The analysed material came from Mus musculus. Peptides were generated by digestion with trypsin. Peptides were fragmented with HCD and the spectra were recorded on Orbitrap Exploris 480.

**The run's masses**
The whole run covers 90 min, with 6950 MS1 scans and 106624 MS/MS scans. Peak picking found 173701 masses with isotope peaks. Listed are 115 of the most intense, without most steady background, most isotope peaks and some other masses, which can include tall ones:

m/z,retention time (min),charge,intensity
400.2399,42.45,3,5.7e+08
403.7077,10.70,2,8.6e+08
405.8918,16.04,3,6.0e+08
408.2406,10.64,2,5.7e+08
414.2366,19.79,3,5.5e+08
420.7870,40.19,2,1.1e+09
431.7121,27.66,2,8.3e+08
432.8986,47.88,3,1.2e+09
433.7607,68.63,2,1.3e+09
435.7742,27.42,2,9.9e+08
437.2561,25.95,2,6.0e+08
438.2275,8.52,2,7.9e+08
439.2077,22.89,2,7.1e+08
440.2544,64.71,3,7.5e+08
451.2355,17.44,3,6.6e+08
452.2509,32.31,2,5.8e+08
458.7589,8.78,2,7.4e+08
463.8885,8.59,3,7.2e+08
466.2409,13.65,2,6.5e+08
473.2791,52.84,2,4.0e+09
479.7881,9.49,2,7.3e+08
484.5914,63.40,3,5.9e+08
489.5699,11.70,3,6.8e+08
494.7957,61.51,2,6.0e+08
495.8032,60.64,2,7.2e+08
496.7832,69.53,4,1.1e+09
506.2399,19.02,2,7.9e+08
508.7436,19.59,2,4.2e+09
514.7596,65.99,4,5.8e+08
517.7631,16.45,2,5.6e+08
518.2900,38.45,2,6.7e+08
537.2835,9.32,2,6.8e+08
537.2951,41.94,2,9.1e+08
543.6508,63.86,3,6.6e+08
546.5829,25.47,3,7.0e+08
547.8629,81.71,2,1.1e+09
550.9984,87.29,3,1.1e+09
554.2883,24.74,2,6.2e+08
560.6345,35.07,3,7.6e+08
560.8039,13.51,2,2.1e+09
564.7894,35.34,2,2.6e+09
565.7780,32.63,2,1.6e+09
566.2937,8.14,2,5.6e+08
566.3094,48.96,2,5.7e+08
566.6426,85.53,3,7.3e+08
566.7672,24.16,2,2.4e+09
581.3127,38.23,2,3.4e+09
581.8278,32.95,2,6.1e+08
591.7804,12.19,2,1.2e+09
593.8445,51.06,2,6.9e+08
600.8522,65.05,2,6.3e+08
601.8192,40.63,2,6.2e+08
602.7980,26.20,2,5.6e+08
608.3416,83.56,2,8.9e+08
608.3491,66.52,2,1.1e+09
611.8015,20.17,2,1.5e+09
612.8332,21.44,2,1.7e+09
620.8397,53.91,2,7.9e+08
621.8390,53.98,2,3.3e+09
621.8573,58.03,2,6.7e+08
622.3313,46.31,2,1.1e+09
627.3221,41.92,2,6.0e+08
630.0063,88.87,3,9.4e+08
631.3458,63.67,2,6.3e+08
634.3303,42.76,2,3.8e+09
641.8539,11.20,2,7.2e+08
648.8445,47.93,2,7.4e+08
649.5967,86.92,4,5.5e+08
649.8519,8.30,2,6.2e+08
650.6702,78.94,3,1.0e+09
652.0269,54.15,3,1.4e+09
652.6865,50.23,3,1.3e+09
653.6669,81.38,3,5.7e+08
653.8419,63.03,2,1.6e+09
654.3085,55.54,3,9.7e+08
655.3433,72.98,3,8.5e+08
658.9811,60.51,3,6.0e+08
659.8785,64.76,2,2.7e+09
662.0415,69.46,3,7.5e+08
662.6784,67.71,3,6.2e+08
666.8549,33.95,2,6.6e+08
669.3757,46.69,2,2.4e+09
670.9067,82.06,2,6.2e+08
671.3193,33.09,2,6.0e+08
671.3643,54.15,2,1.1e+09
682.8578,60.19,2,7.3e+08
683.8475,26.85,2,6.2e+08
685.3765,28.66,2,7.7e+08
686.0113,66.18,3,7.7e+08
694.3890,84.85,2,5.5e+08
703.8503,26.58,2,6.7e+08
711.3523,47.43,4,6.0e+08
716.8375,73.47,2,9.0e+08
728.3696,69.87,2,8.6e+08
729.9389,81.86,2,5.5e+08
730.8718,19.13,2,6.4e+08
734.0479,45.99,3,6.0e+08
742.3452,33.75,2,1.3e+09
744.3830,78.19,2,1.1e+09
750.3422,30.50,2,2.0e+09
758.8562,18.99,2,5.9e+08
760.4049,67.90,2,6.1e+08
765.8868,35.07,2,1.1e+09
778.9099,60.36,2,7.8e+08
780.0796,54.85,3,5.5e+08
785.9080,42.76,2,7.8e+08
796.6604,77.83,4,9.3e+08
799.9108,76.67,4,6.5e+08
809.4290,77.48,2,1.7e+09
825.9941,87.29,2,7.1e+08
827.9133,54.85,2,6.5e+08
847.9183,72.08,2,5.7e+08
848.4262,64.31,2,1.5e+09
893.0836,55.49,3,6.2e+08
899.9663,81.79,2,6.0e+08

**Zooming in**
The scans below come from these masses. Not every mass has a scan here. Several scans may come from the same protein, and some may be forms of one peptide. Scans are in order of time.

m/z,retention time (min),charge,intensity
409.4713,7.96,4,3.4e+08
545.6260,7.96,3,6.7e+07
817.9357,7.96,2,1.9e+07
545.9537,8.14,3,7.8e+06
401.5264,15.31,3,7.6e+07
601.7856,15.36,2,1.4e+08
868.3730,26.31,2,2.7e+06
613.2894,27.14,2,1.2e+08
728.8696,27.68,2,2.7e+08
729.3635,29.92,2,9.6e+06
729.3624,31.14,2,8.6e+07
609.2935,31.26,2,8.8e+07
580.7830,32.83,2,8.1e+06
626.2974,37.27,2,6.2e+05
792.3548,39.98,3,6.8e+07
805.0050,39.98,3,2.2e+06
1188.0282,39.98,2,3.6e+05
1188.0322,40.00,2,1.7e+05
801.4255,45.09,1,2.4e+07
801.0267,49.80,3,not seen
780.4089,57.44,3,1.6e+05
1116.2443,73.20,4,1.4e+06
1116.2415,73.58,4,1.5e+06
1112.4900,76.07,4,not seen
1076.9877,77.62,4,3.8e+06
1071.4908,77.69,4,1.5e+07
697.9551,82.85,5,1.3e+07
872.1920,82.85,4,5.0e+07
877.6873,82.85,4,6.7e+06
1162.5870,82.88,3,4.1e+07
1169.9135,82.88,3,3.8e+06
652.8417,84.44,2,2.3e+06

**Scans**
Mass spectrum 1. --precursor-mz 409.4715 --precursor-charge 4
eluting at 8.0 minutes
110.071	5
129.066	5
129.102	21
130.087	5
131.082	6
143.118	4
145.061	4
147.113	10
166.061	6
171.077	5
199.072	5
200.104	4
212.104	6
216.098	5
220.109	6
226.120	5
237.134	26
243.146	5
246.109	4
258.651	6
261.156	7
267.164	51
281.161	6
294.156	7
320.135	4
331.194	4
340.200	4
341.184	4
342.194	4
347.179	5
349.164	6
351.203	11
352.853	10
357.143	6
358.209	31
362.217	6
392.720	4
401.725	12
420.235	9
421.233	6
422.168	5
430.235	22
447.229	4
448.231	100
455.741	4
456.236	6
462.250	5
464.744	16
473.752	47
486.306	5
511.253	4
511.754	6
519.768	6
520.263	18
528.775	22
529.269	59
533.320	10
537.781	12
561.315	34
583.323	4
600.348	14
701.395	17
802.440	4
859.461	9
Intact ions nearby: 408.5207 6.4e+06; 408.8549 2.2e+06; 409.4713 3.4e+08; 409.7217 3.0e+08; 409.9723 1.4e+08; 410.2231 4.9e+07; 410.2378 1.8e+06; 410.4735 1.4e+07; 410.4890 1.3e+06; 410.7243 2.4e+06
Peak identities: 147.113: y1 +K, 261.156: y2 +N, 131.082: y2²⁺, 358.209: y3 +P, 486.306: y4 +K, 600.348: y5 +N, 701.395: y6 +T, 351.203: y6²⁺, 802.440: y7 +T, 401.725: y7²⁺, 859.461: y8 +G, 430.235: y8²⁺, 473.752: y9²⁺ +S, 537.781: y10²⁺ +Q, 237.134: b2 +VH, 294.156: b3 +G, 448.231: b5 +PG, 561.315: b6 +I, 281.161: b6²⁺, 129.102: y1-H2O, 130.087: y1-NH3, 243.146: y2-H2O, 340.200: y3-H2O, 341.184: y3-NH3, 583.323: y5-NH3, 342.194: y6-H2O²⁺, 392.720: y7-H2O²⁺, 421.233: y8-H2O²⁺, 464.744: y9-H2O²⁺, 528.775: y10-H2O²⁺, 529.269: y10-NH3²⁺, 420.235: a5, 533.320: a6, 145.061: int. SG, 212.104: int. PN, 216.098: int. QS, 246.109: int. SGT, 349.164: int. HGPG, 110.071: imm(H)
Proposed peptide: VHGPGIQSGTTNKPNK
ID confidence: confident
Source protein: Filamin-A (Flna, Q8BTM8)

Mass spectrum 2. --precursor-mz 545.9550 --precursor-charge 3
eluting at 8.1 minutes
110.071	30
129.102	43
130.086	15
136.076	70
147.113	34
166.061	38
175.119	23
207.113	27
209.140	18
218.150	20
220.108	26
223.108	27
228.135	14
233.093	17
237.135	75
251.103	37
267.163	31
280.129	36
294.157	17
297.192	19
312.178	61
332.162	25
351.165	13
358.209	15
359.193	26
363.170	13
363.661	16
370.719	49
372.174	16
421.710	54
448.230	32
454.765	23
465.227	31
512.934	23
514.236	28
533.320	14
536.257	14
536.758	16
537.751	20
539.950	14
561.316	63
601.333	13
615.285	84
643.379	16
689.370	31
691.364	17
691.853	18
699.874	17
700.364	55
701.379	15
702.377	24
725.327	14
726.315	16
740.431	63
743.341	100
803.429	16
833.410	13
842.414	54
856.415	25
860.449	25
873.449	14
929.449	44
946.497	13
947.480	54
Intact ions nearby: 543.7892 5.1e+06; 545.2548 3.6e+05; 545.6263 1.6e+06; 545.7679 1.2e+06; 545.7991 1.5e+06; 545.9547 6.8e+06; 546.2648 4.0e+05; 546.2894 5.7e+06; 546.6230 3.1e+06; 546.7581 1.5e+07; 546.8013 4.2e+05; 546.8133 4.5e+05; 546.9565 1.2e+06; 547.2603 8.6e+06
Compared with scan 1, this peptide measures about 0.99 Da heavier. Shared peaks include scan 1's b2, b3, b5, b6 and y1. Shifted by that mass: scan 1's y3 to 359.193, y5 to 601.333, y6 to 702.377, y7 to 803.429, y8 to 860.449.
Peak identities: 147.113: y1 +K, 359.193: y3 +PN(+0.98), 601.333: y5 +NK, 702.377: y6 +T, 803.429: y7 +T, 860.449: y8 +G, 947.480: y9 +S, 700.364: y14²⁺, 512.934: y15³⁺ +H, 237.135: b2 +VH, 294.157: b3 +G, 448.230: b5 +PG, 561.316: b6 +I, 689.370: b7 +Q, 129.102: y1-H2O, 130.086: y1-NH3, 691.364: y14-H2O²⁺, 691.853: y14-NH3²⁺, 209.140: a2, 533.320: a6, 539.950: parent-H2O³⁺, 110.071: imm(H)
Proposed peptide: VHGPGIQSGTTNKPN(+0.98)K
ID confidence: possible
Could also be: VHGPGIQSGTTN(+0.98)KPNK [possible]
Localization is not certain.
Source protein: Filamin-A (Flna, Q8BTM8)

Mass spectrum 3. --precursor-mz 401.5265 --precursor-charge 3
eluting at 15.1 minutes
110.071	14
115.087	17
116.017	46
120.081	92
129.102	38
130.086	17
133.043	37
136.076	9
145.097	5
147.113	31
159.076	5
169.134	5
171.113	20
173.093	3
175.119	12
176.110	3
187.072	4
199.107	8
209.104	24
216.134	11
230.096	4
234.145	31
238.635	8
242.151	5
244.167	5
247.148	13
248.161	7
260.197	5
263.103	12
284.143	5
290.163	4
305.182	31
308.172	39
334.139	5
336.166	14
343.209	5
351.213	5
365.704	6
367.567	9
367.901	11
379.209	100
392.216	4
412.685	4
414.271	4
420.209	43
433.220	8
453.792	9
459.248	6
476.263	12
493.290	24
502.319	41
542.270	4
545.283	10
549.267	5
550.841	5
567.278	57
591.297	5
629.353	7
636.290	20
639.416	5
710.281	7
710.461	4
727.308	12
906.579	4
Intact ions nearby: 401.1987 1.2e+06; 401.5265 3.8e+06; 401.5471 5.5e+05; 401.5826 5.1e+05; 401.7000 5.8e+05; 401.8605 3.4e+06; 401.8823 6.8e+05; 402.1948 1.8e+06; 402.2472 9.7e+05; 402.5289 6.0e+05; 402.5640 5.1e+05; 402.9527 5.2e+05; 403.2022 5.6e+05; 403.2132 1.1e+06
Peak identities: 147.113: y1 +K, 234.145: y2 +S, 305.182: y3 +A, 420.209: y4 +D, 567.278: y5 +F, 284.143: y5²⁺, 727.308: y6 +C(+57.02), 412.685: y7²⁺ +P, 209.104: b2 +AH, 308.172: b3 +V, 379.209: b4 +A, 476.263: b5 +P, 238.635: b5²⁺, 636.290: b6 +C(+57.02), 129.102: y1-H2O, 130.086: y1-NH3, 216.134: y2-H2O, 549.267: y5-H2O, 710.281: y6-NH3, 290.163: b3-H2O, 351.213: a4, 159.076: int. AS, 171.113: int. VA, 187.072: int. DA, 263.103: int. FD, 334.139: int. FDA, 110.071: imm(H), 120.081: imm(F), 133.043: imm(C(cam))
Proposed peptide: AHVAPC(+57.02)FDASK
ID confidence: confident
Source protein: Filamin-A (Flna, Q8BTM8)

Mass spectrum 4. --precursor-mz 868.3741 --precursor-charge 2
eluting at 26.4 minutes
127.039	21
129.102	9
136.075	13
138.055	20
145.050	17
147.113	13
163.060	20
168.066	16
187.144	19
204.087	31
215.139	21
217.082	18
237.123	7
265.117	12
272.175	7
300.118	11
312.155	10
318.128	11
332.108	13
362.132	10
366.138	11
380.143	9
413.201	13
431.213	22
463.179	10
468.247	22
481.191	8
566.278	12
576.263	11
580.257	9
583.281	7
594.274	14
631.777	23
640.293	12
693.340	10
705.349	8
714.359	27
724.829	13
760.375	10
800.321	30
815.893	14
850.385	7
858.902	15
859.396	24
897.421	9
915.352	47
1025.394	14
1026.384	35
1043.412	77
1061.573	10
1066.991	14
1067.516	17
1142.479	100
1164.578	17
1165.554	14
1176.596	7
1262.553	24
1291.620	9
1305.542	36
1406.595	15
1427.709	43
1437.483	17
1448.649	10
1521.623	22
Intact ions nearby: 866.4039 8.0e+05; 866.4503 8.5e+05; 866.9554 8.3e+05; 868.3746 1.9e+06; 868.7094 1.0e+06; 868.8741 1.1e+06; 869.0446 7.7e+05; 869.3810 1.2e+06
Peak identities: 147.113: y1 +K, 468.247: y4 +GTY, 583.281: y5 +D, 640.293: y6 +G, 800.321: y7 +C(+57.02), 915.352: y8 +D, 1043.412: y9 +Q, 1142.479: y10 +V, 1305.542: y11 +Y, 1406.595: y12 +T, 1521.623: y13 +D, 215.139: b2 +LT, 431.213: b4 +DT, 594.274: b5 +Y, 693.340: b6 +V, 129.102: y1-H2O, 1025.394: y9-H2O, 1026.384: y9-NH3, 312.155: b3-H2O, 413.201: b4-H2O, 576.263: b5-H2O, 187.144: a2, 566.278: a5, 217.082: int. TD, 237.123: int. TY-CO, 265.117: int. TY, 300.118: int. TDT-H2O, 318.128: int. TDT, 380.143: int. DTY, 481.191: int. TDTY, 136.075: imm(Y)
Proposed peptide: LTDTYVQDC(+57.02)GDGTYK
ID confidence: probable
Source protein: Filamin-A (Flna, Q8BTM8)

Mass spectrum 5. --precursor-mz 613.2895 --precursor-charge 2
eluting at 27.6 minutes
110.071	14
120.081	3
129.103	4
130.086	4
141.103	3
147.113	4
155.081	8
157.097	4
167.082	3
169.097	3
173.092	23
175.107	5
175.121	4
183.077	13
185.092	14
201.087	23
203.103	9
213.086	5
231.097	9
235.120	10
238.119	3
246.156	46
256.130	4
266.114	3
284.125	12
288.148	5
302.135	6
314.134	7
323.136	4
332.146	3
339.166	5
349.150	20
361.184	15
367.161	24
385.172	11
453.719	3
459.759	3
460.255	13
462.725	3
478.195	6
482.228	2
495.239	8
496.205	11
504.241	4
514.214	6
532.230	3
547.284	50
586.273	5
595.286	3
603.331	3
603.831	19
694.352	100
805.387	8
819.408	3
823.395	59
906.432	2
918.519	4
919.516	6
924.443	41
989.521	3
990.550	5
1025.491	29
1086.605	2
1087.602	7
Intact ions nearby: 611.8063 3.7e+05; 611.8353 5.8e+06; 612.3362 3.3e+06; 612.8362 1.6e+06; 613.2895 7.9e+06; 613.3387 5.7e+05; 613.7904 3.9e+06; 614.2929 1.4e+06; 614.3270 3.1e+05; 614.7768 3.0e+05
Peak identities: 175.121: y1 +R, 246.156: y2 +A, 361.184: y3 +D, 460.255: y4 +V, 547.284: y5 +S, 694.352: y6 +F, 823.395: y7 +E, 924.443: y8 +T, 462.725: y8²⁺, 1025.491: y9 +T, 201.087: b2 +EA, 302.135: b3 +T, 532.230: b5 +TE, 339.166: y6-NH3²⁺, 805.387: y7-H2O, 906.432: y8-H2O, 453.719: y8-H2O²⁺, 504.241: y9-H2O²⁺, 183.077: b2-H2O, 284.125: b3-H2O, 385.172: b4-H2O, 514.214: b5-H2O, 173.092: a2, 175.107: int. TT-CO, 185.092: int. TT-H2O, 203.103: int. TT, 213.086: int. TE-H2O, 231.097: int. TE, 314.134: int. TTE-H2O, 332.146: int. TTE, 120.081: imm(F)
Proposed peptide: EATTEFSVDAR
ID confidence: confident
Source protein: Filamin-A (Flna, Q8BTM8)

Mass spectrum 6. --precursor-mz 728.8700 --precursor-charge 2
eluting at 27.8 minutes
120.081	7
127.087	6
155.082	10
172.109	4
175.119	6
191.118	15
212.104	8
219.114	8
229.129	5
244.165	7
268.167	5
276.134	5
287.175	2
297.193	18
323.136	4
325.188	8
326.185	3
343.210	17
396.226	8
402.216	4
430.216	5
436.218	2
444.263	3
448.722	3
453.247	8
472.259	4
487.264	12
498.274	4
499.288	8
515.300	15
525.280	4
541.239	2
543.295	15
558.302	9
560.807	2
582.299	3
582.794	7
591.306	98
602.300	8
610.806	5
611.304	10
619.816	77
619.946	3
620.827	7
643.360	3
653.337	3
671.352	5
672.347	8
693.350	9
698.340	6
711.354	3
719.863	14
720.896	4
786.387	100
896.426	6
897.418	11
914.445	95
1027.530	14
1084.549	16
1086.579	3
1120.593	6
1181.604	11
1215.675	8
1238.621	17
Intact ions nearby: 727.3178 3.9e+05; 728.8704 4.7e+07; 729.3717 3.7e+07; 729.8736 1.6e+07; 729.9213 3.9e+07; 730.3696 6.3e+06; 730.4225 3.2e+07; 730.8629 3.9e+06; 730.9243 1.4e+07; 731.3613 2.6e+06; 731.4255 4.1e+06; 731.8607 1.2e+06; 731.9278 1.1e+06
Peak identities: 175.119: y1 +R, 343.210: y3 +PA, 487.264: y5 +GS, 558.302: y6 +A, 672.347: y7 +N, 786.387: y9 +GG, 914.445: y10 +Q, 1027.530: y11 +L, 1084.549: y12 +G, 1181.604: y13 +P, 591.306: y13²⁺, 1238.621: y14 +G, 619.816: y14²⁺, 693.350: y15²⁺ +F, 219.114: b2 +AF, 276.134: b3 +G, 543.295: b6 +PGL, 671.352: b7 +Q, 229.129: y2-NH3, 326.185: y3-NH3, 896.426: y10-H2O, 897.418: y10-NH3, 448.722: y10-H2O²⁺, 582.299: y13-H2O²⁺, 582.794: y13-NH3²⁺, 610.806: y14-H2O²⁺, 611.304: y14-NH3²⁺, 525.280: b6-H2O, 653.337: b7-H2O, 711.354: b8-NH3, 191.118: a2, 515.300: a6, 643.360: a7, 719.863: parent-H2O²⁺, 127.087: int. GP-CO, 155.082: int. GP, 212.104: int. GPG, 268.167: int. PGL, 325.188: int. GPGL, 396.226: int. PGLQ, 453.247: int. PGLQG, 120.081: imm(F)
Proposed peptide: AFGPGLQGGNAGSPAR
ID confidence: confident
Source protein: Filamin-A (Flna, Q8BTM8)

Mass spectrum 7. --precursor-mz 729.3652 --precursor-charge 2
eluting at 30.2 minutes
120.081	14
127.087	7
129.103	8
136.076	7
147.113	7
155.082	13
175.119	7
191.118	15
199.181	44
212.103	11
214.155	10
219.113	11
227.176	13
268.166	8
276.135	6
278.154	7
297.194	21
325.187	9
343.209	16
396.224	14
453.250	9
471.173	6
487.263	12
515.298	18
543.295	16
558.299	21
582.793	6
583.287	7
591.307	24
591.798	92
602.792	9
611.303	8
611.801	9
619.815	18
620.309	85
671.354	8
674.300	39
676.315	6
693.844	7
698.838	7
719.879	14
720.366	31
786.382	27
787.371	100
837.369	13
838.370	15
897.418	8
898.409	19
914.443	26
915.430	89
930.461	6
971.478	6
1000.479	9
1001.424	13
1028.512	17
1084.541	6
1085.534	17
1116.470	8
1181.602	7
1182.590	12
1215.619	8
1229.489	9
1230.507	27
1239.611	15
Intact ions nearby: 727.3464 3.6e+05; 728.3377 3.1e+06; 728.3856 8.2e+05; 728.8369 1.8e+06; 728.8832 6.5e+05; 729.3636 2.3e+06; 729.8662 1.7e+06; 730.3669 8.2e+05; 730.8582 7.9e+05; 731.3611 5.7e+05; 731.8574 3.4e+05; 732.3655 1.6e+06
Compared with scan 6, the neutral mass is about 0.99 Da heavier. Shared peaks include that scan's b2, b3, b6, b7, y1, y3, y5 and y6. Shifted by that mass: scan 6's y9 to 787.371, y10 to 915.430, y11 to 1028.512, y12 to 1085.534, y13 to 1182.590.
Peak identities: 175.119: y1 +R, 343.209: y3 +PA, 487.263: y5 +GS, 558.299: y6 +A, 787.371: y9 +GGN(+0.98), 915.430: y10 +Q, 1028.512: y11 +L, 1085.534: y12 +G, 1182.590: y13 +P, 591.798: y13²⁺, 1239.611: y14 +G, 620.309: y14²⁺, 693.844: y15²⁺ +F, 219.113: b2 +AF, 276.135: b3 +G, 543.295: b6 +PGL, 671.354: b7 +Q, 897.418: y10-H2O, 898.409: y10-NH3, 582.793: y13-H2O²⁺, 583.287: y13-NH3²⁺, 611.303: y14-H2O²⁺, 611.801: y14-NH3²⁺, 191.118: a2, 515.298: a6, 127.087: int. GP-CO, 155.082: int. GP, 212.103: int. GPG, 268.166: int. PGL, 325.187: int. GPGL, 396.224: int. PGLQ, 453.250: int. PGLQG, 120.081: imm(F)
Proposed peptide: AFGPGLQGGN(+0.98)AGSPAR
ID confidence: confident
Source protein: Filamin-A (Flna, Q8BTM8)

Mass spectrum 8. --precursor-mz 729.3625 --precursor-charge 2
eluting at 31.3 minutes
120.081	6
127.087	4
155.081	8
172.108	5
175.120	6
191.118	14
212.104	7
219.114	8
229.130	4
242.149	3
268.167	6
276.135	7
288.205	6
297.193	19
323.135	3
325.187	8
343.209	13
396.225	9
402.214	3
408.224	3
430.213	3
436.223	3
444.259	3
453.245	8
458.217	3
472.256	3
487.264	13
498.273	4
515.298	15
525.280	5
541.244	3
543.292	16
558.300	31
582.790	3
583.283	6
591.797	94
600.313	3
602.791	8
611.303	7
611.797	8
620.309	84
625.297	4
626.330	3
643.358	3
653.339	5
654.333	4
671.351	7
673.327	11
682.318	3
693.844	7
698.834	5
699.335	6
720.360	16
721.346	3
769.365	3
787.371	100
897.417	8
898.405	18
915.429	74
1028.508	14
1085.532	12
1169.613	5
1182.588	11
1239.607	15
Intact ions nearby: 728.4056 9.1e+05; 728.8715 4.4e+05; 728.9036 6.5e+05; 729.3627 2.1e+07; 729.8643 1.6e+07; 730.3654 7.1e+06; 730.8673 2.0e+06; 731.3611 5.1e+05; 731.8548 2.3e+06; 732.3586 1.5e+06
The same precursor as scan 7. The peaks in common include that scan's y10, y11, y12, y13, y13²⁺, y14, y14²⁺ and y15²⁺.
Peak identities: 175.120: y1 +R, 343.209: y3 +PA, 487.264: y5 +GS, 558.300: y6 +A, 673.327: y7 +N(+0.98), 787.371: y9 +GG, 915.429: y10 +Q, 458.217: y10²⁺, 1028.508: y11 +L, 1085.532: y12 +G, 1182.588: y13 +P, 591.797: y13²⁺, 1239.607: y14 +G, 620.309: y14²⁺, 693.844: y15²⁺ +F, 219.114: b2 +AF, 276.135: b3 +G, 430.213: b5 +PG, 543.292: b6 +L, 671.351: b7 +Q, 229.130: y2-NH3, 769.365: y9-H2O, 897.417: y10-H2O, 898.405: y10-NH3, 582.790: y13-H2O²⁺, 583.283: y13-NH3²⁺, 611.303: y14-H2O²⁺, 611.797: y14-NH3²⁺, 525.280: b6-H2O, 653.339: b7-H2O, 191.118: a2, 402.214: a5, 515.298: a6, 643.358: a7, 720.360: parent-H2O²⁺, 127.087: int. GP-CO, 155.081: int. GP, 212.104: int. GPG, 242.149: int. LQ, 268.167: int. PGL, 325.187: int. GPGL, 396.225: int. PGLQ, 453.245: int. PGLQG, 120.081: imm(F)
Proposed peptide: AFGPGLQGGN(+0.98)AGSPAR
ID confidence: confident
Source protein: Filamin-A (Flna, Q8BTM8)

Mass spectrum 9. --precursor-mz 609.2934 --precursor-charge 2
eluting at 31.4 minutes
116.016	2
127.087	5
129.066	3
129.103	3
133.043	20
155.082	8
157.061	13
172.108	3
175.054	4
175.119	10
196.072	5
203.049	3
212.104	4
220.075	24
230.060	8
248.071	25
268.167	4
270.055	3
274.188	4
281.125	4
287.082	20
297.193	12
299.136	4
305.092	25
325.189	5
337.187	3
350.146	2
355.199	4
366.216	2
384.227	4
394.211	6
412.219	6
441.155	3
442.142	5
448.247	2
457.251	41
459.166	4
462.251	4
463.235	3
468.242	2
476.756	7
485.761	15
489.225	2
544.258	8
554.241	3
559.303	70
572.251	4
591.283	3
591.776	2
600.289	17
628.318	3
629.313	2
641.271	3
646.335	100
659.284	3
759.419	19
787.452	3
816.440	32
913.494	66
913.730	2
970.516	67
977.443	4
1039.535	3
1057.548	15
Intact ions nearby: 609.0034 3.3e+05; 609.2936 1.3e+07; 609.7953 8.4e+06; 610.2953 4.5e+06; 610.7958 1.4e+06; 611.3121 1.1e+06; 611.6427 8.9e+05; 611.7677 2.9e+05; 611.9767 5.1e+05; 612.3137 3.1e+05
Peak identities: 175.119: y1 +R, 274.188: y2 +V, 462.251: y4 +GM, 559.303: y5 +P, 646.335: y6 +S, 759.419: y7 +L, 816.440: y8 +G, 913.494: y9 +P, 457.251: y9²⁺, 970.516: y10 +G, 485.761: y10²⁺, 1057.548: y11 +S, 248.071: b2 +C(+57.02)S, 305.092: b3 +G, 459.166: b5 +PG, 572.251: b6 +L, 659.284: b7 +S, 629.313: y6-NH3, 448.247: y9-H2O²⁺, 476.756: y10-H2O²⁺, 1039.535: y11-H2O, 230.060: b2-H2O, 287.082: b3-H2O, 441.155: b5-H2O, 554.241: b6-H2O, 641.271: b7-H2O, 133.043: a1, 220.075: a2, 544.258: a6, 600.289: parent-H2O²⁺, 127.087: int. GP-CO, 155.082: int. GP, 212.104: int. GPG, 268.167: int. PGL, 299.136: int. SGPG, 325.189: int. GPGL, 355.199: int. PGLS
Proposed peptide: C(+57.02)SGPGLSPGMVR
ID confidence: confident
Source protein: Filamin-A (Flna, Q8BTM8)

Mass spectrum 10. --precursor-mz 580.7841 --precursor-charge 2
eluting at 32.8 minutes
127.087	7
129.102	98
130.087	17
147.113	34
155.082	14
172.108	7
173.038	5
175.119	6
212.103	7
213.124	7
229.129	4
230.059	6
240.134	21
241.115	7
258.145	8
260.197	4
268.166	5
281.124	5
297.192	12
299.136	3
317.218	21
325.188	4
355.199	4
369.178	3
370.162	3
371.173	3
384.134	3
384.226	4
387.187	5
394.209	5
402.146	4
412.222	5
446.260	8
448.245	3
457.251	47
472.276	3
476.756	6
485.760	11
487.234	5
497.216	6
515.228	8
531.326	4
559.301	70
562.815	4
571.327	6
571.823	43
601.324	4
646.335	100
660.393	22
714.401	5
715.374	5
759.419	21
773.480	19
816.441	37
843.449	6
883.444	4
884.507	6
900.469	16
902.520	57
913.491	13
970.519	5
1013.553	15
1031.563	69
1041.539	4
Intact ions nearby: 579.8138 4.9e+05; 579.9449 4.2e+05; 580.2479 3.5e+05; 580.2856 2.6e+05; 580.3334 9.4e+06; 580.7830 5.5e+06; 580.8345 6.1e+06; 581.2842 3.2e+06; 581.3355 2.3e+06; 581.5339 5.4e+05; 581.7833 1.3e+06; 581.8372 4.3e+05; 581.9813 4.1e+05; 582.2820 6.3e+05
Relative to scan 9, the neutral mass is about 57.02 Da lighter. The peaks in common include scan 9's y5, y6, y7, y8, y9, y9²⁺, y10 and y10²⁺. Shifted by that mass: scan 9's b5 to 402.146, b6 to 515.228.
Peak identities: 175.119: y1 +R, 559.301: y5, 646.335: y6 +S, 759.419: y7 +L, 816.441: y8 +G, 913.491: y9 +P, 457.251: y9²⁺, 970.519: y10 +G, 485.760: y10²⁺, 402.146: b5, 515.228: b6 +L, 448.245: y9-H2O²⁺, 476.756: y10-H2O²⁺, 173.038: b2-H2O, 230.059: b3-H2O, 384.134: b5-H2O, 497.216: b6-H2O, 487.234: a6, 212.103: int. GPG, 240.134: int. GLS-H2O, 258.145: int. GLS, 268.166: int. PGL, 299.136: int. SGPG, 325.188: int. GPGL, 355.199: int. PGLS
Proposed peptide: CSGPGLSPGMVR
ID confidence: confident
Source protein: Filamin-A (Flna, Q8BTM8)

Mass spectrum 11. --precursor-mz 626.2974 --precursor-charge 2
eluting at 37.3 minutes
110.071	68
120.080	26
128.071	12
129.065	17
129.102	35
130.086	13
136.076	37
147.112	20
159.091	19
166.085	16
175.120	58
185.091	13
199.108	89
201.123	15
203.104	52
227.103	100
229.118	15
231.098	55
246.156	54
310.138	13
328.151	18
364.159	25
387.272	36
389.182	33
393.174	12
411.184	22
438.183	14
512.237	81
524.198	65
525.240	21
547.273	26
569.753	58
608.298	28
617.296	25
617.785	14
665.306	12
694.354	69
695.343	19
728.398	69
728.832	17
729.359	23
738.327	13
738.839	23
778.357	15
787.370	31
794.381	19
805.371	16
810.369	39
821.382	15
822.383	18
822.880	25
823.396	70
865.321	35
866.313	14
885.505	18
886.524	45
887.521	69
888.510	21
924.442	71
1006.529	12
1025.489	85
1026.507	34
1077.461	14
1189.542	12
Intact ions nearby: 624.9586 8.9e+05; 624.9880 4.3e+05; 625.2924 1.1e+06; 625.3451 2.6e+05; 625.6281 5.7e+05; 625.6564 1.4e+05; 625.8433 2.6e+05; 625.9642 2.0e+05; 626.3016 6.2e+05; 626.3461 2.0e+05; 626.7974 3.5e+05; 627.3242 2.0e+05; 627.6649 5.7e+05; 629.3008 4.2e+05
Compared with scan 5, this peptide measures about 26.02 Da heavier. The peaks in common include scan 5's y1, y2, y6, y7, y8 and y9. Moved by the same mass: that scan's b2 to 227.103, b3 to 328.151.
Peak identities: 175.120: y1 +R, 246.156: y2 +A, 694.354: y6, 823.396: y7 +E, 924.442: y8 +T, 1025.489: y9 +T, 227.103: b2 +(+26.02)-EA, 328.151: b3 +T, 310.138: b3-H2O, 411.184: b4-H2O, 128.071: a1, 199.108: a2, 617.296: parent-H2O²⁺, 617.785: parent-NH3²⁺, 120.080: imm(F)
Proposed peptide: (+26.02)-EATTEFSVDAR
ID confidence: probable
Source protein: Filamin-A (Flna, Q8BTM8)

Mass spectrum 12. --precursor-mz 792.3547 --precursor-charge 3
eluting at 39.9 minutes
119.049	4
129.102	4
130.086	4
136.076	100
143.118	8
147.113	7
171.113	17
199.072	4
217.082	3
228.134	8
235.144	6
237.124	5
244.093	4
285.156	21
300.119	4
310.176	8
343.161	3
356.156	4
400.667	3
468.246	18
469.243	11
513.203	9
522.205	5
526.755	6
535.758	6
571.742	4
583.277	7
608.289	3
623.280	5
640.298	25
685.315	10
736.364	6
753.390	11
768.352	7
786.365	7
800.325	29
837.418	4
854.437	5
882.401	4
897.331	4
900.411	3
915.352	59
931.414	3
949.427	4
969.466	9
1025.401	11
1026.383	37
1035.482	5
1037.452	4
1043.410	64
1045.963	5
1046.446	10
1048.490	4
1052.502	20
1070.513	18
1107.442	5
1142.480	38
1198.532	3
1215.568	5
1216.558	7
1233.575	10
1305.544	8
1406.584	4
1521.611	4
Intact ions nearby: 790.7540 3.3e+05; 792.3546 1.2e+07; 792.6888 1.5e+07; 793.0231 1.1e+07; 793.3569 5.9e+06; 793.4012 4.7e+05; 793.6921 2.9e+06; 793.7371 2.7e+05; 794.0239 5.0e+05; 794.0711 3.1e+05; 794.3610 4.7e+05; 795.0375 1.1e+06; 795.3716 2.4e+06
Compared with scan 4, the neutral mass is about 639.31 Da heavier. Recurring here: that scan's y5, y7, y8, y9, y10, y11, y12 and y13. Moved by the same mass: that scan's b2 to 854.437 (b9 here), b4 to 1070.513 (b11 here), b5 to 1233.575 (b12 here).
Peak identities: 147.113: y1 +K, 310.176: y2 +Y, 468.246: y4 +GT, 583.277: y5 +D, 800.325: y7 +C(+57.02)G, 400.667: y7²⁺, 915.352: y8 +D, 1043.410: y9 +Q, 522.205: y9²⁺, 1142.480: y10 +V, 571.742: y10²⁺, 1305.544: y11 +Y, 1406.584: y12 +T, 1521.611: y13 +D, 1045.963: y19²⁺, 171.113: b2 +VA, 285.156: b3 +N, 469.243: b5 +PS, 753.390: b8 +GNL, 854.437: b9 +T, 969.466: b10 +D, 1070.513: b11 +T, 1233.575: b12 +Y, 129.102: y1-H2O, 130.086: y1-NH3, 1025.401: y9-H2O, 1026.383: y9-NH3, 513.203: y9-H2O²⁺, 623.280: b7-NH3, 736.364: b8-NH3, 837.418: b9-NH3, 1052.502: b11-H2O, 1215.568: b12-H2O, 1216.558: b12-NH3, 143.118: a2, 199.072: int. TD-H2O, 217.082: int. TD, 228.134: int. NL, 244.093: int. QD, 343.161: int. VQD, 356.156: int. NPSG, 136.076: imm(Y)
Proposed peptide: VANPSGNLTDTYVQDC(+57.02)GDGTYK
ID confidence: confident
Source protein: Filamin-A (Flna, Q8BTM8)

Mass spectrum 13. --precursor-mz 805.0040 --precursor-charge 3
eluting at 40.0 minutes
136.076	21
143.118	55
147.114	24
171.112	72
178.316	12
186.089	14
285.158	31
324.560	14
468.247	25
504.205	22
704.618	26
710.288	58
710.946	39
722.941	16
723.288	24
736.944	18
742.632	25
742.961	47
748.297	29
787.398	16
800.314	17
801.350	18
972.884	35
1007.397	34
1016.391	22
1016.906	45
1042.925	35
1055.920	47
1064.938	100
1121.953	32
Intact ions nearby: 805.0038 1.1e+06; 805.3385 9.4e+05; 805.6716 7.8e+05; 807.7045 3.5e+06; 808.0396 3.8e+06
Peak identities: 147.114: y1 +K, 468.247: y4 +GTY, 800.314: y7 +C(+57.02)GD, 972.884: y17²⁺, 1016.391: y18²⁺ +S, 1064.938: y19²⁺ +P, 710.288: y19³⁺, 1121.953: y20²⁺ +N, 171.112: b2 +VA, 285.158: b3 +N, 1007.397: b10, 1055.920: y19-H2O²⁺, 143.118: a2, 186.089: int. AN, 136.076: imm(Y)
Proposed peptide: VANPSGNLTDTYVQDC(+57.02)GDGTYK + a calcium ion in place of two protons (+37.947 Da) (site open)
ID confidence: possible
Source protein: Filamin-A (Flna, Q8BTM8), if the peptide is right

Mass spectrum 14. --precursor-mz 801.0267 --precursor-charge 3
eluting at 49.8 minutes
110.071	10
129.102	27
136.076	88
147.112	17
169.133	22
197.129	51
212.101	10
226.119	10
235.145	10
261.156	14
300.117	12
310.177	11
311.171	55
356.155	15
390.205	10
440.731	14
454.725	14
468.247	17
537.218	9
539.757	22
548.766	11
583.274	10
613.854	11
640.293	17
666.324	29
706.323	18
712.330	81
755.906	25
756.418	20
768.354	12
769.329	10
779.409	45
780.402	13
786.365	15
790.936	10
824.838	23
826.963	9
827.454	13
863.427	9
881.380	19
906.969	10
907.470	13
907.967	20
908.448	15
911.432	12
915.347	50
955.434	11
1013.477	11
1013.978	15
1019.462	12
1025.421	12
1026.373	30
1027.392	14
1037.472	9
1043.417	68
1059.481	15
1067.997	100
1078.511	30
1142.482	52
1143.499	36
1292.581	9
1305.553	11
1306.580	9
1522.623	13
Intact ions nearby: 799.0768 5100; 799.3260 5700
Compared with scan 12, this peptide measures about 26.02 Da heavier. The peaks in common include that scan's y1, y2, y4, y5, y8, y9, y10 and y11. Moved by the same mass: that scan's b2 to 197.129, b3 to 311.171, b8 to 779.409.
Peak identities: 147.112: y1 +K, 310.177: y2 +Y, 468.247: y4 +GT, 583.274: y5 +D, 640.293: y6 +G, 915.347: y8 +DC(+57.02), 1043.417: y9 +Q, 1142.482: y10 +V, 1305.553: y11 +Y, 197.129: b2 +(+26.02)-VA, 311.171: b3 +N, 666.324: b7, 779.409: b8 +L, 129.102: y1-H2O, 1026.373: y9-NH3, 863.427: b9-NH3, 1078.511: b11-H2O, 169.133: a2, 356.155: int. NPSG, 136.076: imm(Y)
Proposed peptide: (+26.02)-VANPSGNLTDTYVQDC(+57.02)GDGTYK
ID confidence: probable
Source protein: Filamin-A (Flna, Q8BTM8)

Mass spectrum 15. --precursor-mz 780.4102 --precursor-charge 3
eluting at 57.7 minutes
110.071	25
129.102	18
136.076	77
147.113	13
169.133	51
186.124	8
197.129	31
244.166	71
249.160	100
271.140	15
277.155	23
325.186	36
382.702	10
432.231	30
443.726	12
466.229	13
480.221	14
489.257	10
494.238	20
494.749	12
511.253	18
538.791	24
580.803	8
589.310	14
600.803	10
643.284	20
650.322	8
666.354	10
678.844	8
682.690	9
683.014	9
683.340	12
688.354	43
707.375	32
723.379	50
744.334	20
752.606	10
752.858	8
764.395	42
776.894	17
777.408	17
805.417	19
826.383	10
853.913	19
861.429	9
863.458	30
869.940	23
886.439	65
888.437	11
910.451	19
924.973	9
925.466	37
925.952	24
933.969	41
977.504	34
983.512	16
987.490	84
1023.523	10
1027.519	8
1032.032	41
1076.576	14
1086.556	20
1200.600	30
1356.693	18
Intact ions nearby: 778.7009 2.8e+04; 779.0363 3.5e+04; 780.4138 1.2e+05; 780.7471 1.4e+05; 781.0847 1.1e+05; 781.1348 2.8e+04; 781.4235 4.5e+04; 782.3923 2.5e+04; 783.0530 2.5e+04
Peak identities: 147.113: y1 +K, 244.166: y2 +P, 666.354: y6, 723.379: y7 +G, 886.439: y8 +Y, 443.726: y8²⁺, 987.490: y9 +T, 1086.556: y10 +V, 1200.600: y11 +N, 600.803: y11²⁺, 1356.693: y13 +GV, 678.844: y13²⁺, 805.417: y16²⁺ +GPV, 869.940: y17²⁺ +Q(+0.98), 933.969: y18²⁺ +Q, 1032.032: y20²⁺ +PV, 688.354: y20³⁺, 277.155: b2 +YI, 983.512: b9, 129.102: y1-H2O, 861.429: y17-NH3²⁺, 924.973: y18-H2O²⁺, 925.466: y18-NH3²⁺, 1023.523: b10-NH3, 249.160: a2, 169.133: int. PV-CO, 197.129: int. PV, 271.140: int. GVN, 325.186: int. PVQ, 511.253: int. PVQQ(+0.98)G, 110.071: imm(H), 136.076: imm(Y)
Proposed peptide: YIPVQQ(+0.98)GPVGVNVTYGGDHIPK
ID confidence: probable
Could also be: YIPVQ(+0.98)QGPVGVNVTYGGDHIPK [unlikely]
Localization is not certain.
Source protein: Filamin-A (Flna, Q8BTM8)

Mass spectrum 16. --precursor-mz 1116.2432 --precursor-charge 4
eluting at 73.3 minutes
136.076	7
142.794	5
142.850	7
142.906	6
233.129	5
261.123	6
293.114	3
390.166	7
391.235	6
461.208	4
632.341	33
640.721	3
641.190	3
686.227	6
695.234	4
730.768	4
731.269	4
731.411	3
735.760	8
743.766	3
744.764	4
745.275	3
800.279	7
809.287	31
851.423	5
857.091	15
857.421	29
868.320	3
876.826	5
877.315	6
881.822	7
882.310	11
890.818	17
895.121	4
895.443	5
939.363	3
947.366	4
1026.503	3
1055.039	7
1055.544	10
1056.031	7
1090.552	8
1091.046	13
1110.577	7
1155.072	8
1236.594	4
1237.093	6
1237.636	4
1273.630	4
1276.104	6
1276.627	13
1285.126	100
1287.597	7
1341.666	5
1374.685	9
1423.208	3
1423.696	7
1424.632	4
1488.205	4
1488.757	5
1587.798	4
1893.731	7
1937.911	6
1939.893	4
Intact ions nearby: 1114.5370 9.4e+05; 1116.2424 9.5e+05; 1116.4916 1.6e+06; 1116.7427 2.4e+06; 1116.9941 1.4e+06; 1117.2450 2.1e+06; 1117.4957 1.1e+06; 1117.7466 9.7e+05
Peak identities: 391.235: y3 +PFK, 632.341: y6 +PGS, 731.411: y7 +V, 1110.577: y11, 1273.630: y12 +Y, 1374.685: y13 +T, 1587.798: y15 +NV, 1026.503: y19²⁺, 1055.039: y20²⁺ +G, 1090.552: y21²⁺ +A, 1155.072: y22²⁺ +E, 1236.594: y23²⁺ +Y, 1285.126: y24²⁺ +P, 857.091: y24³⁺, 1341.666: y25²⁺ +I, 1423.208: y26²⁺ +Y, 695.234: b12²⁺, 744.764: b13²⁺ +V, 809.287: b14²⁺ +E, 890.818: b15²⁺ +Y, 1893.731: b16 +I, 947.366: b16²⁺, 1276.104: y24-H2O²⁺, 1276.627: y24-NH3²⁺, 686.227: b12-H2O²⁺, 735.760: b13-H2O²⁺, 800.279: b14-H2O²⁺, 881.822: b15-H2O²⁺, 882.310: b15-NH3²⁺, 233.129: int. PY-CO, 261.123: int. PY, 293.114: int. EY, 390.166: int. PYE, 461.208: int. PYEA, 136.076: imm(Y), 857.421: y24³⁺ M+1, 1055.544: y20²⁺ M+1, 1091.046: y21²⁺ M+1, 1237.093: y23²⁺ M+1
Proposed peptide: MSC(+57.02)M(+15.99)DNKDGSC(+57.02)SVEYIPYEAGTYSLNVTYGGHQVPGSPFK
ID confidence: possible
Could also be: M(+15.99)SC(+57.02)MDNKDGSC(+57.02)SVEYIPYEAGTYSLNVTYGGHQVPGSPFK [possible]
Localization is not certain.
Source protein: Filamin-A (Flna, Q8BTM8)

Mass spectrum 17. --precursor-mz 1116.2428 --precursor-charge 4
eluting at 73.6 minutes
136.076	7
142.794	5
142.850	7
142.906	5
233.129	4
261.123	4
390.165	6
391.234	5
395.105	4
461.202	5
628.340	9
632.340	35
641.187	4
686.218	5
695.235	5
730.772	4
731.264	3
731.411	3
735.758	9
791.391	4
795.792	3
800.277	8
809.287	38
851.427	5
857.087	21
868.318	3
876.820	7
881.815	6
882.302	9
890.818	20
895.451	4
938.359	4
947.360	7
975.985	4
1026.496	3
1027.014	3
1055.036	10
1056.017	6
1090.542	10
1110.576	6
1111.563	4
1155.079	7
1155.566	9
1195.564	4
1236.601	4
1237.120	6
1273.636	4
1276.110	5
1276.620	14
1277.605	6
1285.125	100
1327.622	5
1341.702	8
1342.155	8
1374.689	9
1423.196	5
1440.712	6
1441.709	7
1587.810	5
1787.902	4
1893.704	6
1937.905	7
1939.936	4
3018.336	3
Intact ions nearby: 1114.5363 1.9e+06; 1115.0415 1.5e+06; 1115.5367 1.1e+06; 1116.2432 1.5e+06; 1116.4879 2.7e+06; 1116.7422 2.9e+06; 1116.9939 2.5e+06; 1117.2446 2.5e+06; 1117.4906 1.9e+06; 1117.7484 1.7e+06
Peak identities: 391.234: y3 +PFK, 632.340: y6 +PGS, 731.411: y7 +V, 1110.576: y11, 1273.636: y12 +Y, 1374.689: y13 +T, 1587.810: y15 +NV, 1787.902: y17 +SL, 975.985: y18²⁺ +Y, 1026.496: y19²⁺ +T, 1055.036: y20²⁺ +G, 1090.542: y21²⁺ +A, 1155.079: y22²⁺ +E, 1236.601: y23²⁺ +Y, 1285.125: y24²⁺ +P, 857.087: y24³⁺, 1423.196: y26²⁺ +YI, 395.105: b3 +M(+15.99)SC(+57.02), 695.235: b12²⁺, 809.287: b14²⁺ +VE, 890.818: b15²⁺ +Y, 1893.704: b16 +I, 947.360: b16²⁺, 1276.110: y24-H2O²⁺, 1276.620: y24-NH3²⁺, 686.218: b12-H2O²⁺, 735.758: b13-H2O²⁺, 800.277: b14-H2O²⁺, 881.815: b15-H2O²⁺, 882.302: b15-NH3²⁺, 938.359: b16-H2O²⁺, 233.129: int. PY-CO, 261.123: int. PY, 390.165: int. PYE, 461.202: int. PYEA, 136.076: imm(Y)
Proposed peptide: M(+15.99)SC(+57.02)MDNKDGSC(+57.02)SVEYIPYEAGTYSLNVTYGGHQVPGSPFK
ID confidence: likely
Could also be: MSC(+57.02)M(+15.99)DNKDGSC(+57.02)SVEYIPYEAGTYSLNVTYGGHQVPGSPFK [unlikely]
Localization is not certain.
Source protein: Filamin-A (Flna, Q8BTM8)

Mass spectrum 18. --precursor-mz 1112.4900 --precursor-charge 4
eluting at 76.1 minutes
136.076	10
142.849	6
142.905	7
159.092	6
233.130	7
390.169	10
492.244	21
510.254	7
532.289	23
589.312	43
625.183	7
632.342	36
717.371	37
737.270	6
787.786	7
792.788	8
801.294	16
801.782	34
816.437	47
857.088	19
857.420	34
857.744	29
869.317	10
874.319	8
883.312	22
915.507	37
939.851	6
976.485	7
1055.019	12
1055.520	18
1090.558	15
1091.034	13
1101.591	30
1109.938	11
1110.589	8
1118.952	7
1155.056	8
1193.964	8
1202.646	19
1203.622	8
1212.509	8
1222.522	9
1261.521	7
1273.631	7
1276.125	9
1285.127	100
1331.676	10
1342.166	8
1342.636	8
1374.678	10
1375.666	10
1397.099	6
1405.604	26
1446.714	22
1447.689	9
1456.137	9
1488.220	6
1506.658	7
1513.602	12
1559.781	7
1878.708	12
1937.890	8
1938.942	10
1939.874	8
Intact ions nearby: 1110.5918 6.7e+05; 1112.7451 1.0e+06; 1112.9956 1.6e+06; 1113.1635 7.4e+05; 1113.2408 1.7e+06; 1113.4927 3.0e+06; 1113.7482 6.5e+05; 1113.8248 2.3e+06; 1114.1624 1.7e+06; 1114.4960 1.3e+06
Peak identities: 632.342: y6, 1110.589: y11, 1273.631: y12 +Y, 1374.678: y13 +T, 1055.019: y20²⁺, 1090.558: y21²⁺ +A, 1155.056: y22²⁺ +E, 1285.127: y24²⁺ +PY, 857.088: y24³⁺, 625.183: b5, 737.270: b13²⁺, 801.782: b14²⁺ +E, 883.312: b15²⁺ +Y, 1878.708: b16 +I, 939.851: b16²⁺, 1276.125: y24-H2O²⁺, 792.788: b14-H2O²⁺, 874.319: b15-H2O²⁺, 390.169: int. PYE, 136.076: imm(Y), 857.420: y24³⁺ M+1, 1055.520: y20²⁺ M+1
Proposed peptide: MSC(+57.02)MDN(+0.98)KDGSC(+57.02)SVEYIPYEAGTYSLNVTYGGHQVPGSPFK
ID confidence: likely
Source protein: Filamin-A (Flna, Q8BTM8), if the peptide is right

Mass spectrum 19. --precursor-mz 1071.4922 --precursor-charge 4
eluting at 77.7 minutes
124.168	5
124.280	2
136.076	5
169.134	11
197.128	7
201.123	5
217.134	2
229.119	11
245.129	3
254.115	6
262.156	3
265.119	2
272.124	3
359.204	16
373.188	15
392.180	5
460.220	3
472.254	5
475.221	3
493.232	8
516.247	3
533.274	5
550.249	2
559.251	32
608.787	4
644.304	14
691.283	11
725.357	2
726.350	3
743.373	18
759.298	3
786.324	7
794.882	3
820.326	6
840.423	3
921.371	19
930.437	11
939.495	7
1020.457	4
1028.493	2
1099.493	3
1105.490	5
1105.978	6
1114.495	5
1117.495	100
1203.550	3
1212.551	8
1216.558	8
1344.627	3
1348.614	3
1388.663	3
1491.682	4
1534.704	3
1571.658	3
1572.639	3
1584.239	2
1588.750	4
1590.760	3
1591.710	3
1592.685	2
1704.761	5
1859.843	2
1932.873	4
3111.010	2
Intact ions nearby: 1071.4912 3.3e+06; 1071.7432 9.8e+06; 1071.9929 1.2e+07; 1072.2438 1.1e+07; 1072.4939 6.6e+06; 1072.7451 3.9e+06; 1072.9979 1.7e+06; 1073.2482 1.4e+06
Peak identities: 262.156: y2 +SR, 359.204: y3 +P, 691.283: y6 +GC(+57.02)D, 820.326: y7 +E, 921.371: y8 +T, 1020.457: y9 +V, 1117.495: y10 +P, 559.251: y10²⁺, 1216.558: y11 +V, 608.787: y11²⁺, 1344.627: y12 +Q, 1491.682: y13 +F, 1588.750: y14 +P, 794.882: y14²⁺, 1859.843: y17 +PSS, 930.437: y17²⁺, 1028.493: y19²⁺ +PV, 229.119: b2 +VE, 392.180: b3 +Y, 493.232: b4 +T, 1704.761: b15, 1114.495: b20²⁺, 1212.551: b22²⁺ +PV, 245.129: y2-NH3, 1099.493: y10-H2O, 550.249: y10-H2O²⁺, 475.221: b4-H2O, 1105.490: b20-H2O²⁺, 1203.550: b22-H2O²⁺, 201.123: a2, 169.134: int. PV-CO, 197.128: int. PV, 254.115: int. PSS-H2O, 265.119: int. YT, 272.124: int. PSS, 373.188: int. PFQ, 460.220: int. SPFQ, 472.254: int. PFQV, 516.247: int. PSSPF, 644.304: int. PSSPFQ, 136.076: imm(Y)
Proposed peptide: VEYTPYEEGVHSVDVTYDGSPVPSSPFQVPVTEGC(+57.02)DPSR
ID confidence: probable
Source protein: Filamin-A (Flna, Q8BTM8)

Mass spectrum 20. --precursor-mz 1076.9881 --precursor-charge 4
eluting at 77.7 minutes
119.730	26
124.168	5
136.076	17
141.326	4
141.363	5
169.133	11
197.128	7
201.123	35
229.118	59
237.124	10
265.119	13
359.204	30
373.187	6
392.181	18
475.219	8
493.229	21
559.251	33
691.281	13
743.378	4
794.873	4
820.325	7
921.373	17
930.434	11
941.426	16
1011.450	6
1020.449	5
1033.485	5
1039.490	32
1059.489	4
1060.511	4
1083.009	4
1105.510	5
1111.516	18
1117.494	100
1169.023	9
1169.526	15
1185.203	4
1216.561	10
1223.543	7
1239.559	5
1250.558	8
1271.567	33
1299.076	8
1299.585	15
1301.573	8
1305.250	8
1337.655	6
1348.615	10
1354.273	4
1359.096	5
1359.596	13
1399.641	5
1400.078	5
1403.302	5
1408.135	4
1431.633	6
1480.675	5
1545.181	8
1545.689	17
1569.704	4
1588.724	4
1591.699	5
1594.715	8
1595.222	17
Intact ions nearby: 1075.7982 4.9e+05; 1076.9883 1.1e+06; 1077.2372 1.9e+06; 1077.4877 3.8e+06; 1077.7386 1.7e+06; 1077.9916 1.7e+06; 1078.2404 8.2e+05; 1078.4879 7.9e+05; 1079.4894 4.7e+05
Peak identities: no assignments
Proposed peptide: none found

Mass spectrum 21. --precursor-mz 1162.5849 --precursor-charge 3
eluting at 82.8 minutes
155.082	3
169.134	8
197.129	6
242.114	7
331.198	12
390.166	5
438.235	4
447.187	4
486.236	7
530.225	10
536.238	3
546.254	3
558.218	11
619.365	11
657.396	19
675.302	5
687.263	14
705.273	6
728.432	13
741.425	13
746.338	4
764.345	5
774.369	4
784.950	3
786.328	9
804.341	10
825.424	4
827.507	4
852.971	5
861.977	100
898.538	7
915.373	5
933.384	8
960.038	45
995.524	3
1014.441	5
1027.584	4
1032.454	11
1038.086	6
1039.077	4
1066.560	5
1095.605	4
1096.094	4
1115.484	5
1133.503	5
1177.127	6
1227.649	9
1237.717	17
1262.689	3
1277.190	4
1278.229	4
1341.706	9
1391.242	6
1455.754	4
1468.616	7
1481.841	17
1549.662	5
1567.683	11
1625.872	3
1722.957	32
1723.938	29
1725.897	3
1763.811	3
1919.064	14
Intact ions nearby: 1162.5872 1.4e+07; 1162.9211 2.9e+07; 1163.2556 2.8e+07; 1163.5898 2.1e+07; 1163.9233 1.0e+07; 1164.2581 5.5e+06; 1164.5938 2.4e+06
Peak identities: 331.198: y3 +PSK, 657.396: y6 +PTK, 728.432: y7 +A, 827.507: y8 +V, 898.538: y9 +A, 1027.584: y10 +E, 1237.717: y12 +PL, 619.365: y12²⁺, 1481.841: y14 +PF, 741.425: y14²⁺, 784.950: y15²⁺ +S, 1625.872: y16 +G, 1722.957: y17 +P, 861.977: y17²⁺, 1919.064: y19 +PV, 960.038: y19²⁺, 1038.086: y21²⁺ +GV, 1095.605: y22²⁺ +D, 1177.127: y23²⁺ +Y, 1227.649: y24²⁺ +T, 1277.190: y25²⁺ +V, 1341.706: y26²⁺ +E, 1391.242: y27²⁺ +V, 1455.754: y28²⁺ +E, 705.273: b6, 804.341: b7 +V, 933.384: b8 +E, 1032.454: b9 +V, 1133.503: b10 +T, 1468.616: b13 +YDG, 1567.683: b14 +V, 1763.811: b16 +PV, 852.971: y17-H2O²⁺, 558.218: b5-H2O, 687.263: b6-H2O, 786.328: b7-H2O, 915.373: b8-H2O, 1014.441: b9-H2O, 1115.484: b10-H2O, 1549.662: b14-H2O, 155.082: int. GP, 169.134: int. VP-CO, 197.129: int. VP, 242.114: int. PGS, 390.166: int. PYE, 438.235: int. PVPGS, 447.187: int. EGPY, 486.236: int. PGSPF
Proposed peptide: EEGPYEVEVTYDGVPVPGSPFPLEAVAPTKPSK
ID confidence: confident
Source protein: Filamin-A (Flna, Q8BTM8)

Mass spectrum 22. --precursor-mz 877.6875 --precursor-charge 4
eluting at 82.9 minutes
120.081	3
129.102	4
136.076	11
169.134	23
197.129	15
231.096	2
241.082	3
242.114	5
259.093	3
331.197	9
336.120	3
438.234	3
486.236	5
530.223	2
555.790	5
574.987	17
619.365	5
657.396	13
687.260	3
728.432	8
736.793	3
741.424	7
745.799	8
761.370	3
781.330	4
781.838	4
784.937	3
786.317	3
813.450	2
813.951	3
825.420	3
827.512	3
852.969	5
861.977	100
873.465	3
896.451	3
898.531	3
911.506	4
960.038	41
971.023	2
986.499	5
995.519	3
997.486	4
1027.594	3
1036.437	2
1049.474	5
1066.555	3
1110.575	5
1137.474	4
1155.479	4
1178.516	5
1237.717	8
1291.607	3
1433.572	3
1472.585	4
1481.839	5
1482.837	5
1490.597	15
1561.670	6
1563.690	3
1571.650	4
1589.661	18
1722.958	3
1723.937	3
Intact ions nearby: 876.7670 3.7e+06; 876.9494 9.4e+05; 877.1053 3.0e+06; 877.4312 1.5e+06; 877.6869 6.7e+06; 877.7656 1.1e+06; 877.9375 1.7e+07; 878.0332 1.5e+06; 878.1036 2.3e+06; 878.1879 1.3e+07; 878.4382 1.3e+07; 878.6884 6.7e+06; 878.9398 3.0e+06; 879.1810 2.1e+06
Against scan 21, this peptide measures about 21.99 Da heavier. Recurring here: that scan's y12, y12²⁺, y14, y14²⁺, y15²⁺, y17, y17²⁺ and y19²⁺. Moved by the same mass: scan 21's b10 to 1155.479, b13 to 1490.597, b14 to 1589.661.
Peak identities: 331.197: y3 +PSK, 657.396: y6 +PTK, 728.432: y7 +A, 827.512: y8 +V, 898.531: y9 +A, 1027.594: y10 +E, 1237.717: y12 +PL, 619.365: y12²⁺, 1481.839: y14 +PF, 741.424: y14²⁺, 784.937: y15²⁺ +S, 813.450: y16²⁺ +G, 1722.958: y17 +P, 861.977: y17²⁺, 574.987: y17³⁺, 911.506: y18²⁺ +V, 960.038: y19²⁺ +P, 259.093: b2 +EE, 1155.479: b10, 1433.572: b12 +YD, 1490.597: b13 +G, 1589.661: b14 +V, 129.102: y1-H2O, 852.969: y17-H2O²⁺, 241.082: b2-H2O, 1036.437: b9-H2O, 1137.474: b10-H2O, 1472.585: b13-H2O, 1571.650: b14-H2O, 231.096: a2, 1561.670: a14, 169.134: int. VP-CO, 197.129: int. VP, 242.114: int. PGS, 336.120: int. YDG, 438.234: int. PVPGS, 486.236: int. PGSPF, 120.081: imm(F), 136.076: imm(Y), 813.951: y16²⁺ M+1, 1482.837: y14 M+1
Proposed peptide: EEGPYEVEVTYDGVPVPGSPFPLEAVAPTKPSK with a sodium ion in place of a proton (+21.982 Da) (unlocalised)
ID confidence: probable
Source protein: Filamin-A (Flna, Q8BTM8)

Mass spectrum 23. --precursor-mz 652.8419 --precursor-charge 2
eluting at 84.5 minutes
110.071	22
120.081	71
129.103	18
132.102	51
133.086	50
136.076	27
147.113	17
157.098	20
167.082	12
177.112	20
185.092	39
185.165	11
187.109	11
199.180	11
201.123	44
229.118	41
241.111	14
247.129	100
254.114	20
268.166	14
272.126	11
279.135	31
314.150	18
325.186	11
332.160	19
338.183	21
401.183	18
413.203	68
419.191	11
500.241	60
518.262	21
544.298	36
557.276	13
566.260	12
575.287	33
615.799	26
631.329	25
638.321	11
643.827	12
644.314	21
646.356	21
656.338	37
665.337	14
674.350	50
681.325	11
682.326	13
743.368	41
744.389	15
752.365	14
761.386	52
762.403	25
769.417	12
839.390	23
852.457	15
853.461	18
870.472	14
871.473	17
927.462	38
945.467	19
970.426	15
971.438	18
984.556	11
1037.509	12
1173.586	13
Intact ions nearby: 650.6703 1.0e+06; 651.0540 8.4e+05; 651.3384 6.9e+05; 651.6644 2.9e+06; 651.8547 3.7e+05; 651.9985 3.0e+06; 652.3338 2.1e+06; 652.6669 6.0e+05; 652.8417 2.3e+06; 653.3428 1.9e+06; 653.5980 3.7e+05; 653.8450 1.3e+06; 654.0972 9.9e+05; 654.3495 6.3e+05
Peak identities: 132.102: y1 +L, 247.129: y2 +D, 544.298: y5 +PSL, 631.329: y6 +S, 185.092: b2 +SP, 332.160: b3 +F, 419.191: b4 +S, 518.262: b5 +V, 575.287: b6 +G, 674.350: b7 +V, 761.386: b8 +S, 945.467: b10 +PS, 1173.586: b12 +LD, 229.118: y2-H2O, 769.417: y8-H2O, 167.082: b2-H2O, 314.150: b3-H2O, 401.183: b4-H2O, 557.276: b6-H2O, 656.338: b7-H2O, 743.368: b8-H2O, 927.462: b10-H2O, 157.098: a2, 646.356: a7, 187.109: int. SV, 201.123: int. SL, 254.114: int. SPS-H2O, 272.126: int. SPS, 413.203: int. PSLD, 120.081: imm(F)
Proposed peptide: SPFSVGVSPSLDL
ID confidence: confident
Source protein: Filamin-A (Flna, Q8BTM8)

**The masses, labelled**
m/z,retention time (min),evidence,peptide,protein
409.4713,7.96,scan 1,VHGPGIQSGTTNKPNK,Flna
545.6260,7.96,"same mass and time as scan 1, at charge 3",VHGPGIQSGTTNKPNK,Flna
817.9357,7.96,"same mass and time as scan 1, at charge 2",VHGPGIQSGTTNKPNK,Flna
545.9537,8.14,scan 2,VHGPGIQSGTTNKPN(+0.98)K (site uncertain),Flna
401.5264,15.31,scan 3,AHVAPC(+57.02)FDASK,Flna
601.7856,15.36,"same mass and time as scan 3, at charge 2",AHVAPC(+57.02)FDASK,Flna
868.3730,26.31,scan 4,LTDTYVQDC(+57.02)GDGTYK,Flna
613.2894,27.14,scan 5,EATTEFSVDAR,Flna
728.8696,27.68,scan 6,AFGPGLQGGNAGSPAR,Flna
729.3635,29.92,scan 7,AFGPGLQGGN(+0.98)AGSPAR,Flna
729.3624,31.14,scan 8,AFGPGLQGGN(+0.98)AGSPAR,Flna
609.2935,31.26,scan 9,C(+57.02)SGPGLSPGMVR,Flna
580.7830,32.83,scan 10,CSGPGLSPGMVR,Flna
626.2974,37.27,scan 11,(+26.02)-EATTEFSVDAR,Flna
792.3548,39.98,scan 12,VANPSGNLTDTYVQDC(+57.02)GDGTYK,Flna
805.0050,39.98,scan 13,"VANPSGNLTDTYVQDC(+57.02)GDGTYK, carrying a calcium ion in place of two protons (+37.947 Da) at an undetermined site (only a guess)","Flna, if the peptide is right"
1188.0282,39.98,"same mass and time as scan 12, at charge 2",VANPSGNLTDTYVQDC(+57.02)GDGTYK,Flna
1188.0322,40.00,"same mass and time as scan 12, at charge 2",VANPSGNLTDTYVQDC(+57.02)GDGTYK,Flna
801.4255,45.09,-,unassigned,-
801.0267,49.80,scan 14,(+26.02)-VANPSGNLTDTYVQDC(+57.02)GDGTYK,Flna
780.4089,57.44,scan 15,YIPVQQ(+0.98)GPVGVNVTYGGDHIPK (site uncertain),Flna
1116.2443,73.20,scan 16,MSC(+57.02)M(+15.99)DNKDGSC(+57.02)SVEYIPYEAGTYSLNVTYGGHQVPGSPFK (site uncertain),Flna
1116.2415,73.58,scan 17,M(+15.99)SC(+57.02)MDNKDGSC(+57.02)SVEYIPYEAGTYSLNVTYGGHQVPGSPFK (site uncertain),Flna
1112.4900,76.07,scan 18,MSC(+57.02)MDN(+0.98)KDGSC(+57.02)SVEYIPYEAGTYSLNVTYGGHQVPGSPFK (uncertain),"Flna, if the peptide is right"
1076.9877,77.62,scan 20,unassigned,-
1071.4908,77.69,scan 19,VEYTPYEEGVHSVDVTYDGSPVPSSPFQVPVTEGC(+57.02)DPSR,Flna
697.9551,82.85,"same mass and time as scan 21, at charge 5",EEGPYEVEVTYDGVPVPGSPFPLEAVAPTKPSK,Flna
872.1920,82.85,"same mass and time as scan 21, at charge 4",EEGPYEVEVTYDGVPVPGSPFPLEAVAPTKPSK,Flna
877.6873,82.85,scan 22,EEGPYEVEVTYDGVPVPGSPFPLEAVAPTKPSK + a sodium ion in place of a proton (+21.982 Da) (site open),Flna
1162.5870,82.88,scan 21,EEGPYEVEVTYDGVPVPGSPFPLEAVAPTKPSK,Flna
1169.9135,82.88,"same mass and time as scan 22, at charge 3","EEGPYEVEVTYDGVPVPGSPFPLEAVAPTKPSK, carrying a sodium ion in place of a proton (+21.982 Da) at an undetermined site",Flna
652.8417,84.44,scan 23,SPFSVGVSPSLDL,Flna

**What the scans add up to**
- Scans 1, 2, 3, 4, 5, 6, 7, 8, 9, 10, 11, 12, 14, 15, 16, 17, 19, 21, 22 and 23: 12 peptides of Filamin-A (Flna, Q8BTM8). These scans cover residues 937-971, 1037-1069, 1072-1087, 1152-1162, 1273-1283, 1297-1357, 1360-1375, 1400-1439 and 1453-1464 of its 2647 residues. Scans 13 and 18 may belong here too.